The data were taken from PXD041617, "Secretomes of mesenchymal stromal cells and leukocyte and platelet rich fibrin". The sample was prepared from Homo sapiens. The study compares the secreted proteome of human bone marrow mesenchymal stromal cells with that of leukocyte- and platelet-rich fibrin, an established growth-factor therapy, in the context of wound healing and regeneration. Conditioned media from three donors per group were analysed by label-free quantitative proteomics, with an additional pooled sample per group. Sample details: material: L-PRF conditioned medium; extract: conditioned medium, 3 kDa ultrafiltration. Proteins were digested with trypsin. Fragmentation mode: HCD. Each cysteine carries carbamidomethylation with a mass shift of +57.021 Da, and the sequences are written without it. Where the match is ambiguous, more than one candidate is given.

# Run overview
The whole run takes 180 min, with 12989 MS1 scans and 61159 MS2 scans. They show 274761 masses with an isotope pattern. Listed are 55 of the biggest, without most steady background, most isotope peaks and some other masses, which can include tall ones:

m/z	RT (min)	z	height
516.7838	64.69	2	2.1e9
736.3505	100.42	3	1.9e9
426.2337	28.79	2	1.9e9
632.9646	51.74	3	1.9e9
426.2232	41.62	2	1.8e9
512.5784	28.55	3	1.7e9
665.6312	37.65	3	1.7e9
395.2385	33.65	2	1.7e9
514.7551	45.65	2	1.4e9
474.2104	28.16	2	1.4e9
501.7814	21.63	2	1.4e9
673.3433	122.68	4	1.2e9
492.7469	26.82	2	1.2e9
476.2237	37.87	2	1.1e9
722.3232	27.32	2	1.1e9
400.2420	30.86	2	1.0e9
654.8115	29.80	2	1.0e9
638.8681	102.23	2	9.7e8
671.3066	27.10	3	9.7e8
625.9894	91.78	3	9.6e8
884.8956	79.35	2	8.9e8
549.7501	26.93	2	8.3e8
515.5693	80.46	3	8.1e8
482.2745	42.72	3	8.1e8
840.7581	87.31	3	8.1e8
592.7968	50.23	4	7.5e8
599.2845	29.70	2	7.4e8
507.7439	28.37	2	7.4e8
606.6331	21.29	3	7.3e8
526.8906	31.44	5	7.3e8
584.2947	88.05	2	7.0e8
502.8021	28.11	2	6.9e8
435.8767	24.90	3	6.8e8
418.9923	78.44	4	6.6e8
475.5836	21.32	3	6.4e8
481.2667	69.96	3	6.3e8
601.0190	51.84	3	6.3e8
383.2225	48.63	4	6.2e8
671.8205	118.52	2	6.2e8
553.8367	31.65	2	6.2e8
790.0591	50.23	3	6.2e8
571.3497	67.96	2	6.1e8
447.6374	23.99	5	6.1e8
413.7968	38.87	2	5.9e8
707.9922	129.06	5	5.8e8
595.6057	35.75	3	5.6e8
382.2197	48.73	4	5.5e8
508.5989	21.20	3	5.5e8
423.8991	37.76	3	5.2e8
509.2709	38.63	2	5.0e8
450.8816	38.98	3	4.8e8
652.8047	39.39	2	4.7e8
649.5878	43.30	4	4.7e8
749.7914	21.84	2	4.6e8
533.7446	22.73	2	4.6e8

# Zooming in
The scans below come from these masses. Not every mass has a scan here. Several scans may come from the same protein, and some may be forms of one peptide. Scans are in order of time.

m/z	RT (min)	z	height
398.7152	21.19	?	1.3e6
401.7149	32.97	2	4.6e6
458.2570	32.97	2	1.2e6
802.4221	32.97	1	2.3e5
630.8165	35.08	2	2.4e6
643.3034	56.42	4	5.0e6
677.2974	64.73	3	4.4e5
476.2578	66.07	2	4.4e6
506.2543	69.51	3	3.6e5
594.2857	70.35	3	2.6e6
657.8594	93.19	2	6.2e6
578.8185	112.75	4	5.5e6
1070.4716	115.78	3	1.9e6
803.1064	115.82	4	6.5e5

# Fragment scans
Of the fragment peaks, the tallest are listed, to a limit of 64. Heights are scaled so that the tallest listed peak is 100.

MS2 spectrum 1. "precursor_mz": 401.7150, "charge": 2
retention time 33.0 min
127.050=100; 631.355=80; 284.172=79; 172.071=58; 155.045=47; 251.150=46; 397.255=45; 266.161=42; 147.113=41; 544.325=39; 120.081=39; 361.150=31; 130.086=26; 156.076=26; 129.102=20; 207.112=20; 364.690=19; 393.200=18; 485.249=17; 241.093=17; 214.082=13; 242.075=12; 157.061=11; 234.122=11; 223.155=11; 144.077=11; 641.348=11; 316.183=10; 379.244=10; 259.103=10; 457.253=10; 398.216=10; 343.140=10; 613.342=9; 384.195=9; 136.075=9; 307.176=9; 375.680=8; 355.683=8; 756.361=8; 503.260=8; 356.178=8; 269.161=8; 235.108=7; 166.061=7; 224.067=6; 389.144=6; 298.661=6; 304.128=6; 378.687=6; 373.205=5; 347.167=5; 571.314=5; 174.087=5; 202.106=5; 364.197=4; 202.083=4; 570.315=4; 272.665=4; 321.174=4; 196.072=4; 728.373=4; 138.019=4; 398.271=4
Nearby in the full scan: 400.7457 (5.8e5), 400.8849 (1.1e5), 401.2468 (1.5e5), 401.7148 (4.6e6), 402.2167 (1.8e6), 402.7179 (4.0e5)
Fragment annotation:
y(5)	631.355
y(2)	284.172
b(2)	172.071
b(2)-NH3	155.045
internal-LH	251.150
y(3)	397.255
y(2)-H2O	266.161
y(1)	147.113
y(4)	544.325
F immonium	120.081
y(1)-NH3	130.086
y(1)-H2O	129.102
internal-SF-CO	207.112
y(6)-NH3++	364.690
prec-NH3++	393.200
internal-SFLH	485.249
b(3)-H2O	241.093
b(3)-NH3	242.075
internal-LH-CO	223.155
a(2)	144.077
y(5)++	316.183
y(3)-H2O	379.244
b(3)	259.103
internal-FLH	398.216
y(5)-H2O	613.342
y(5)-H2O++	307.176
internal-SF	235.108
b(4)-NH3	389.144
y(6)++	373.205
internal-NS-CO	174.087
y(6)-H2O++	364.197
internal-NS	202.083
y(4)++	272.665
y(6)-NH3	728.373
Ranking:
1) GNSFLHK 0.99
Protein: von Willebrand factor (VWF, P04275)

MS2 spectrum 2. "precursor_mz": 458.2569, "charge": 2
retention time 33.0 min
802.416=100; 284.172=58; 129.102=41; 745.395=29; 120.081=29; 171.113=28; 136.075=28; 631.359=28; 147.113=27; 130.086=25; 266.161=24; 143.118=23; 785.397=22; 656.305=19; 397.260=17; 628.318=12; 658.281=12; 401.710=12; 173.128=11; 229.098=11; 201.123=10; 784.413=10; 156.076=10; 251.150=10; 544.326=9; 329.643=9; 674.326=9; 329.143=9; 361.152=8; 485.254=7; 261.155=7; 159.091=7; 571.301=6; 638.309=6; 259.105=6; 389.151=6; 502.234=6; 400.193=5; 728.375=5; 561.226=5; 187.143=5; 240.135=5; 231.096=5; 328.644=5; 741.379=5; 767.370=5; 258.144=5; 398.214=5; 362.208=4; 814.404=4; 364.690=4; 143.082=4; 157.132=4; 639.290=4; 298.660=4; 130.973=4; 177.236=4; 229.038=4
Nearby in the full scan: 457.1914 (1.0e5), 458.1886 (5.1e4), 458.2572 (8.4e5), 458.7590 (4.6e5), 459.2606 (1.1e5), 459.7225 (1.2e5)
Compared with scan 1, this peptide measures about 113.08 Da heavier. The two peak together, so the shorter may have broken off the longer in the ion source. Shared peaks include scan 1's y(1), y(2), y(3), y(4) and y(5).
Fragment annotation:
y(7)	802.416
y(2)	284.172
y(1)-H2O	129.102
y(6)	745.395
F immonium	120.081
b(2)	171.113
y(5)	631.359
y(1)	147.113
y(1)-NH3	130.086
y(2)-H2O	266.161
a(2)	143.118
y(7)-NH3	785.397
y(3)	397.260
y(7)++	401.710
y(7)-H2O	784.413
internal-LH	251.150
y(4)	544.326
internal-SFLH	485.254
internal-GNS	259.105
b(5)-NH3	502.234
y(6)-NH3	728.375
y(6)-NH3++	364.690
Ranking:
1) LGNSFLHK 0.99
Protein: von Willebrand factor (VWF, P04275)

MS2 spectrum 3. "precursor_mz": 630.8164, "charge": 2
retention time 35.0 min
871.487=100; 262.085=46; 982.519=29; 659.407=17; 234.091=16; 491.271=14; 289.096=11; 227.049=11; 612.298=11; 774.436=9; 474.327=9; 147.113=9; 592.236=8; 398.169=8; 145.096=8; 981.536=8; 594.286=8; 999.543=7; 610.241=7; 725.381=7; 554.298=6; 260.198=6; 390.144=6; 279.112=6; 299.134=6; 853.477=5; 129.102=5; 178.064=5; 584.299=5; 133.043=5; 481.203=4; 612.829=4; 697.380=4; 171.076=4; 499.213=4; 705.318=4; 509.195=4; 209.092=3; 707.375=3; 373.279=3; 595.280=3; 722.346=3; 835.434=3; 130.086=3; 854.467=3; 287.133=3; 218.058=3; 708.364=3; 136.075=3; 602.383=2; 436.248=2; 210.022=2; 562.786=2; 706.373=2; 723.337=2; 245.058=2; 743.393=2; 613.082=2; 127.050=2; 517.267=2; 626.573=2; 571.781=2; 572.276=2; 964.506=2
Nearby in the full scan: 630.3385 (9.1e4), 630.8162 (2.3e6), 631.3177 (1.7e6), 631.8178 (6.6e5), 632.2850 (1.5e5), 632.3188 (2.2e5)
Fragment annotation:
y(8)	871.487
b(2)	262.085
y(9)-NH3	982.519
y(6)	659.407
a(2)	234.091
y(9)-H2O++	491.271
internal-CQ	289.096
internal-PDGQTL	612.298
y(7)	774.436
y(4)	474.327
y(1)	147.113
internal-QPDG	398.169
y(9)-H2O	981.536
y(9)	999.543
y(2)	260.198
b(3)	390.144
y(8)-H2O	853.477
y(1)-H2O	129.102
C(cam) immonium	133.043
internal-PDGQT	499.213
y(3)	373.279
y(1)-NH3	130.086
y(8)-NH3	854.467
internal-GQT	287.133
y(5)	602.383
y(8)++	436.248
y(10)-NH3++	571.781
Ranking:
1) TCQPDGQTLLK 0.99
Protein: von Willebrand factor (VWF, P04275)

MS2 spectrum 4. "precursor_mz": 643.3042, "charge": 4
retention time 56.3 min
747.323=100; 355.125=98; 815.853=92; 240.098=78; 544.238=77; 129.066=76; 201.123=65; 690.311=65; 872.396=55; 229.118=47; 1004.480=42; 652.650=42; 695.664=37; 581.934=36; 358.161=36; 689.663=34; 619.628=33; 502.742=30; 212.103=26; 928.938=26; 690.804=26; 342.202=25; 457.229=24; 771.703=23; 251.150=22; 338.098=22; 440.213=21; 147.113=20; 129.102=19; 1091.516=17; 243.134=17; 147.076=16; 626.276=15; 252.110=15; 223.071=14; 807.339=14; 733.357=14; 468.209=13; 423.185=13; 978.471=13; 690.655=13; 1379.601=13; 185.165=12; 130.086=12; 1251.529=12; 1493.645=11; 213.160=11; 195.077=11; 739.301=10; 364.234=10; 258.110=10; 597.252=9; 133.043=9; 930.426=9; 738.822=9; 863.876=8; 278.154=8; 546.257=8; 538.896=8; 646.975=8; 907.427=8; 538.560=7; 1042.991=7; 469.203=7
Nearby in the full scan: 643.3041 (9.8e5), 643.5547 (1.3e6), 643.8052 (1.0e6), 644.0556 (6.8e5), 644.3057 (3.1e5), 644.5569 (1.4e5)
Fragment annotation:
y(14)++	747.323
b(3)-H2O	355.125
y(15)++	815.853
b(2)-H2O	240.098
y(15)+++	544.238
internal-GA	129.066
internal-DL-CO	201.123
y(13)++	690.311
y(16)++	872.396
internal-DL	229.118
y(9)	1004.480
y(18)+++	652.650
y(19)+++	695.664
y(16)+++	581.934
internal-DLE	358.161
y(17)+++	619.628
y(9)++	502.742
y(17)++	928.938
internal-LEV	342.202
internal-DLEV	457.229
y(21)+++	771.703
internal-LH	251.150
y(1)	147.113
y(1)-H2O	129.102
y(10)	1091.516
internal-LE	243.134
y(11)++	626.276
internal-HN	252.110
y(15)-NH3++	807.339
y(20)+++	733.357
b(4)-H2O	468.209
y(18)++	978.471
y(13)	1379.601
internal-VI-CO	185.165
y(1)-NH3	130.086
y(11)	1251.529
y(14)	1493.645
internal-VI	213.160
internal-ILH	364.234
b(2)	258.110
b(5)-H2O	597.252
C(cam) immonium	133.043
y(16)-NH3++	863.876
y(2)	278.154
y(10)++	546.257
y(8)	907.427
y(19)++	1042.991
Ranking:
1) EQDLEVILHNGACSPGARQGCMK 0.99
Protein: von Willebrand factor (VWF, P04275)

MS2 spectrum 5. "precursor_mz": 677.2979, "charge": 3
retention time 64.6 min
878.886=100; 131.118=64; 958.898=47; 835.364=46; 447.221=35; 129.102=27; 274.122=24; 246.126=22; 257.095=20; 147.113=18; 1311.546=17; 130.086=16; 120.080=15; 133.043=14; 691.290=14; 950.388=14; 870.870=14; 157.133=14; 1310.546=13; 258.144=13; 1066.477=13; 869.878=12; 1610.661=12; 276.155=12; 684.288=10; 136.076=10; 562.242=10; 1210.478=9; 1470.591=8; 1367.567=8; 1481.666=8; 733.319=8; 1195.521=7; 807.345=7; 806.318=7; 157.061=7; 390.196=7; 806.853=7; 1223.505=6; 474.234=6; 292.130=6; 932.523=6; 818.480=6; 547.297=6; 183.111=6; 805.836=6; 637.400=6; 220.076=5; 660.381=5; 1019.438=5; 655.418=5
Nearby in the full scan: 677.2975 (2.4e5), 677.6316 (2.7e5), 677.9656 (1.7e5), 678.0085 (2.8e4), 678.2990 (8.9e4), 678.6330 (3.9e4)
Fragment annotation:
y(15)++	878.886
y(16)++	958.898
y(14)++	835.364
y(4)	447.221
y(1)-H2O	129.102
b(2)	274.122
a(2)	246.126
y(1)	147.113
y(1)-NH3	130.086
F immonium	120.080
C(cam) immonium	133.043
y(6)	691.290
y(16)-NH3++	950.388
y(2)-H2O	258.144
y(15)-H2O++	869.878
y(2)	276.155
y(5)	562.242
y(10)	1210.478
y(12)++	733.319
y(7)	806.318
y(3)	390.196
y(13)++	806.853
internal-SGF	292.130
Ranking:
1) LCSGFVRICMDEDGNEK 0.99
Protein: von Willebrand factor (VWF, P04275)

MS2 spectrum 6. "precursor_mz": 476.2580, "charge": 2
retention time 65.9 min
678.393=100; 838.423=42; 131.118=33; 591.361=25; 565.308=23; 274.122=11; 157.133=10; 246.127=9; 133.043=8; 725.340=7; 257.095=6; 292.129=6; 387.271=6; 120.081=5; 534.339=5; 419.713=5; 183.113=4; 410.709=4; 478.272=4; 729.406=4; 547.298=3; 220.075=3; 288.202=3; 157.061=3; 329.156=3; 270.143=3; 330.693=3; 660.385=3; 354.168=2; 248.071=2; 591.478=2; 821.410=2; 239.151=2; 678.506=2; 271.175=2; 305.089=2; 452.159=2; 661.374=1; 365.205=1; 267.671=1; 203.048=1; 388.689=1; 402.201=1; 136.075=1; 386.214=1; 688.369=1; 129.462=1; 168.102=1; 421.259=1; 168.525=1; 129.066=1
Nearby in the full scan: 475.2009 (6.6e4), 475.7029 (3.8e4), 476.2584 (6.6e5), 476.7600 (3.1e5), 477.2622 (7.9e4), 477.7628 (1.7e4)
Compared with scan 5, this peptide measures about 1078.37 Da lighter. Shared peaks include scan 5's b(2). Moved by the same mass, divided by the ion's charge: scan 5's y(13)++ to 267.671 (y(4)++ here), y(16)++ to 419.713 (y(7)++ here).
Fragment annotation:
y(6)	678.393
y(7)	838.423
y(5)	591.361
b(2)	274.122
a(2)	246.127
C(cam) immonium	133.043
internal-SGF	292.129
y(3)	387.271
F immonium	120.081
y(4)	534.339
y(7)++	419.713
b(7)++	410.709
internal-CS-CO	220.075
y(2)	288.202
y(6)-H2O++	330.693
y(6)-H2O	660.385
internal-CS	248.071
y(2)-NH3	271.175
internal-CSG	305.089
internal-CSGF	452.159
y(4)++	267.671
Ranking:
1) LCSGFVRI 0.99
Protein: von Willebrand factor (VWF, P04275)

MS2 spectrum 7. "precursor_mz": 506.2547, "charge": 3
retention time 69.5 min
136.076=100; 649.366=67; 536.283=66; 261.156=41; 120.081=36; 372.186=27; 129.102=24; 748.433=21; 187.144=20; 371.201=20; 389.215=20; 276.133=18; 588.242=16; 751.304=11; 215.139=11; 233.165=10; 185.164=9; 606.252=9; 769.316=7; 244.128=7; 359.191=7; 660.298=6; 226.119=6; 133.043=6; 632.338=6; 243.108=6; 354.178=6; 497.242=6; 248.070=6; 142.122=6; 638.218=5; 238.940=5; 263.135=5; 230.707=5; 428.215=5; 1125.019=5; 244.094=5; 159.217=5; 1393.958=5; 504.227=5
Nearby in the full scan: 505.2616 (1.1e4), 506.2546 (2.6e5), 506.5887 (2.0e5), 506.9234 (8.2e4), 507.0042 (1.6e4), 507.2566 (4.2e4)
Fragment annotation:
Y immonium	136.076
y(5)	649.366
y(4)	536.283
y(2)	261.156
F immonium	120.081
y(3)-NH3	372.186
y(1)-H2O	129.102
y(6)	748.433
a(2)	187.144
y(3)-H2O	371.201
y(3)	389.215
internal-FQ	276.133
b(6)-H2O	588.242
b(7)-H2O	751.304
b(2)	215.139
b(6)	606.252
b(7)	769.316
y(2)-NH3	244.128
b(4)	359.191
C(cam) immonium	133.043
y(5)-NH3	632.338
internal-QN	243.108
internal-SC	248.070
Ranking:
1) LTGSCSYVLFQNK 0.99
Protein: von Willebrand factor (VWF, P04275)

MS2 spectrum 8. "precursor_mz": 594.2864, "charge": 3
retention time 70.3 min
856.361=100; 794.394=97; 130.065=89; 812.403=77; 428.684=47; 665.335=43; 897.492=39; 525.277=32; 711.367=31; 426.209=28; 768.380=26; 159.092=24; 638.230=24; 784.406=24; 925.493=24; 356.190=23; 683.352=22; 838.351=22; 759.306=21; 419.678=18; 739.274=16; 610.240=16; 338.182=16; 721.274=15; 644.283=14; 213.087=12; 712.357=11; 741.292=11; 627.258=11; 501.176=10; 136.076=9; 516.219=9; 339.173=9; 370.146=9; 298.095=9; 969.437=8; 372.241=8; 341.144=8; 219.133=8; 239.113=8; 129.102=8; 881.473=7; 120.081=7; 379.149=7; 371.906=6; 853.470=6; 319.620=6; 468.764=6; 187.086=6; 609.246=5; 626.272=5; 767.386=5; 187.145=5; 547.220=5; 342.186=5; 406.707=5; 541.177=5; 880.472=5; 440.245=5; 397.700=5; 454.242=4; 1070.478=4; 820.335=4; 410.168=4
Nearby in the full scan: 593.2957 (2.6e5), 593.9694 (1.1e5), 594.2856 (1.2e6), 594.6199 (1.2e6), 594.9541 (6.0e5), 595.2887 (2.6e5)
Fragment annotation:
y(7)	856.361
b(7)-H2O	794.394
b(7)	812.403
y(7)++	428.684
a(8)	897.492
b(5)	525.277
b(6)	711.367
b(4)	426.209
W immonium	159.092
internal-PDQCH	638.230
a(7)	784.406
b(8)	925.493
y(3)	356.190
y(7)-H2O	838.351
y(6)	759.306
y(7)-H2O++	419.678
y(3)-H2O	338.182
y(5)	644.283
internal-PD	213.087
y(6)-H2O	741.292
y(5)-NH3	627.258
internal-PDQC	501.176
y(4)	516.219
internal-CH	298.095
y(8)	969.437
internal-PDQ	341.144
y(2)	219.133
internal-HT	239.113
y(5)-H2O	626.272
b(7)++	406.707
internal-DQCH	541.177
b(7)-H2O++	397.700
b(8)-H2O++	454.242
y(9)	1070.478
Ranking:
1) RPGDVWTLPDQCHTV 0.99
Protein: von Willebrand factor (VWF, P04275)

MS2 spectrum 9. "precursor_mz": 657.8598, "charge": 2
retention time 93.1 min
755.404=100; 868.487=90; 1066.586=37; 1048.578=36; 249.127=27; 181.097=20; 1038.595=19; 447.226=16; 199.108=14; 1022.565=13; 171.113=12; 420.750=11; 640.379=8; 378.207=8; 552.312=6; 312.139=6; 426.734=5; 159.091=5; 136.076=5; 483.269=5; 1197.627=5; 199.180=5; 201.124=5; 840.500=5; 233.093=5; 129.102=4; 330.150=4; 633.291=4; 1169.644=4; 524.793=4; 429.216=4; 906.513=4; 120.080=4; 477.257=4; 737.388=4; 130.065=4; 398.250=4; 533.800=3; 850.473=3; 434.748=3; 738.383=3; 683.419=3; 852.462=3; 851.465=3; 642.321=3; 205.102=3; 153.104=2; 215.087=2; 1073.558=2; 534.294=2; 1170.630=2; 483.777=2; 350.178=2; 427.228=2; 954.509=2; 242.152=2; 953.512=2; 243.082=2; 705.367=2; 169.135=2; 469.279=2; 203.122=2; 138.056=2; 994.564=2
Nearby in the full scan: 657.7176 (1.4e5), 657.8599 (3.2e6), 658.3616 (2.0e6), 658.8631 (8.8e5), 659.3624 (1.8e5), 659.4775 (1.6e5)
Fragment annotation:
b(6)	755.404
b(7)	868.487
b(9)	1066.586
b(9)-H2O	1048.578
y(2)	249.127
internal-PT-H2O	181.097
a(9)	1038.595
y(4)	447.226
internal-PT	199.108
internal-PT-CO	171.113
b(5)	640.379
b(6)++	378.207
internal-PTM-H2O	312.139
b(8)++	483.269
b(10)	1197.627
internal-TM	233.093
internal-PTM	330.150
b(9)-H2O++	524.793
y(4)-H2O	429.216
b(6)-H2O	737.388
b(3)	398.250
b(9)++	533.800
b(7)-H2O	850.473
b(7)++	434.748
b(6)-NH3	738.383
b(7)-NH3 13C	852.462
b(7)-NH3	851.465
internal-TM-CO	205.102
internal-TM-H2O	215.087
y(9)	1073.558
y(3)	350.178
b(2)	242.152
Ranking:
1) LQRIEDLPTMV 0.99
Protein: von Willebrand factor (VWF, P04275)

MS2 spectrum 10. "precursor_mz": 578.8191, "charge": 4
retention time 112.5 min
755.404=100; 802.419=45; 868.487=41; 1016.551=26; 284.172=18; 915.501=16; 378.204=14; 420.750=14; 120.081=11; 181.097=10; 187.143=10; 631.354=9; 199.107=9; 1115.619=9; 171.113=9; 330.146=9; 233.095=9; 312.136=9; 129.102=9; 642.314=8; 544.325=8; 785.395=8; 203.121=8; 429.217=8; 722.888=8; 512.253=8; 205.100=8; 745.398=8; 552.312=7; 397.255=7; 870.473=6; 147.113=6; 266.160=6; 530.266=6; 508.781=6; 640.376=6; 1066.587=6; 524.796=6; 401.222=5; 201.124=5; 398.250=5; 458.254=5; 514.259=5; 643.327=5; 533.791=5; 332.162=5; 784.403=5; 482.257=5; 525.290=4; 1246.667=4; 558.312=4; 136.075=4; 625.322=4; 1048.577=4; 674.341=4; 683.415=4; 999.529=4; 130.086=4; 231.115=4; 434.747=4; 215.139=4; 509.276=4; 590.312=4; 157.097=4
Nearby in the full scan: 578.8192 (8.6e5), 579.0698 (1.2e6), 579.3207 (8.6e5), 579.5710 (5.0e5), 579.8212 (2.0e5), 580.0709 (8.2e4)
Compared with scan 9, this peptide measures about 997.54 Da heavier. Shared peaks include that scan's b(3), b(5), b(6), b(6)++, b(7), b(7)++ and b(9). Moved by the same mass: that scan's y(2) to 1246.667 (y(11) here).
Fragment annotation:
b(6)	755.404
y(7)	802.419
b(7)	868.487
y(9)	1016.551
y(2)	284.172
y(8)	915.501
b(6)++	378.204
F immonium	120.081
internal-PT-H2O	181.097
internal-TL-CO	187.143
y(5)	631.354
internal-PT	199.107
y(10)	1115.619
internal-LG	171.113
internal-PTM	330.146
internal-TM	233.095
internal-PTM-H2O	312.136
y(1)-H2O	129.102
y(4)	544.325
y(7)-NH3	785.395
internal-MV-CO	203.121
internal-PTMV	429.217
y(13)++	722.888
internal-TM-CO	205.100
y(6)	745.398
y(3)	397.255
y(1)	147.113
y(2)-H2O	266.160
internal-PTMVT	530.266
y(9)++	508.781
b(5)	640.376
b(9)	1066.587
b(9)-H2O++	524.796
internal-VT	201.124
b(3)	398.250
y(8)++	458.254
internal-RIED	514.259
internal-TMV	332.162
y(7)-H2O	784.403
y(13)+++	482.257
b(9)-NH3++	525.290
y(11)	1246.667
y(10)++	558.312
b(9)-H2O	1048.577
y(9)-NH3	999.529
y(1)-NH3	130.086
internal-MV	231.115
b(7)++	434.747
internal-TL	215.139
b(10)-H2O++	590.312
Ranking:
1) LQRIEDLPTMVTLGNSFLHK 0.99
Protein: von Willebrand factor (VWF, P04275)

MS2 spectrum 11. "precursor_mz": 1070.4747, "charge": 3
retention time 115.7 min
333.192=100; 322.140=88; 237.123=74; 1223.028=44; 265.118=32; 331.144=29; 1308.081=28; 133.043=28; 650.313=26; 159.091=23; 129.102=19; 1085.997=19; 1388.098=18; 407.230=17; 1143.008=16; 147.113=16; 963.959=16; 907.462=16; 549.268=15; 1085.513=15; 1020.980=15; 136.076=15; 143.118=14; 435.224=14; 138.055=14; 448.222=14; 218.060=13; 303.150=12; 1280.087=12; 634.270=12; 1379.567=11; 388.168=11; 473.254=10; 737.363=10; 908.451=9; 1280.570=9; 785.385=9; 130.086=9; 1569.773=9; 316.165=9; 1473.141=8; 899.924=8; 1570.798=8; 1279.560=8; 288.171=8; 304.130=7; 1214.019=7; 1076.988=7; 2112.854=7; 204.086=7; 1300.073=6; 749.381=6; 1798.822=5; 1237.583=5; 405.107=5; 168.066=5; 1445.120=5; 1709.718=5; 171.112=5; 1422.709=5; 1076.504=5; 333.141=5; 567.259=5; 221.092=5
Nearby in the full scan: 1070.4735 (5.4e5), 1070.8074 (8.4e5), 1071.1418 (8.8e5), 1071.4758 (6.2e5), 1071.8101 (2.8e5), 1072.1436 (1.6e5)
Fragment annotation:
y(2)	333.192
b(3)	322.140
a(2)	237.123
y(21)++	1223.028
b(2)	265.118
internal-GLC	331.144
y(23)++	1308.081
C(cam) immonium	133.043
y(5)	650.313
W immonium	159.091
y(1)-H2O	129.102
y(24)++	1388.098
a(4)	407.230
y(20)++	1143.008
y(1)	147.113
y(17)++	963.959
y(8)	907.462
y(4)	549.268
y(19)++	1085.513
y(18)++	1020.980
Y immonium	136.076
internal-GL-CO	143.118
b(4)	435.224
y(3)	448.222
internal-CG	218.060
b(6)-H2O	634.270
y(24)-NH3++	1379.567
internal-GLCG	388.168
y(13)++	785.385
y(1)-NH3	130.086
y(13)	1569.773
y(2)-NH3	316.165
y(26)++	1473.141
y(15)++	899.924
y(22)++	1279.560
b(3)-H2O	304.130
y(21)-H2O++	1214.019
y(19)-NH3++	1076.988
y(6)	749.381
y(15)	1798.822
internal-CDE	405.107
internal-GL	171.112
y(12)	1422.709
y(19)-H2O++	1076.504
internal-YG	221.092
Ranking:
1) TYGLCGICDENGANDFMLRDGTVTTDWK 0.99
Protein: von Willebrand factor (VWF, P04275)

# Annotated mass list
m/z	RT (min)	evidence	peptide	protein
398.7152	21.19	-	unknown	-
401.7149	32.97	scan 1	GNSFLHK	VWF
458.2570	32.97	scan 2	LGNSFLHK	VWF
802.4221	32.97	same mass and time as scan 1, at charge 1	GNSFLHK	VWF
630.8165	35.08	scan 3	TCQPDGQTLLK	VWF
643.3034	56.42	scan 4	EQDLEVILHNGACSPGARQGCMK	VWF
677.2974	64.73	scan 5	LCSGFVRICMDEDGNEK	VWF
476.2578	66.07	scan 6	LCSGFVRI	VWF
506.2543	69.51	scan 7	LTGSCSYVLFQNK	VWF
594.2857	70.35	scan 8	RPGDVWTLPDQCHTV	VWF
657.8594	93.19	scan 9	LQRIEDLPTMV	VWF
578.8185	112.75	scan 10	LQRIEDLPTMVTLGNSFLHK	VWF
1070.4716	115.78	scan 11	TYGLCGICDENGANDFMLRDGTVTTDWK	VWF
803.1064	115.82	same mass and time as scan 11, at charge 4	TYGLCGICDENGANDFMLRDGTVTTDWK	VWF

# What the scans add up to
- Scans 1, 2, 3, 4, 5, 6, 7, 8, 9, 10 and 11: 11 peptides of von Willebrand factor (VWF, P04275). These scans cover residues 1851-1913, 1968-2003 and 2081-2108 of its 2813 residues.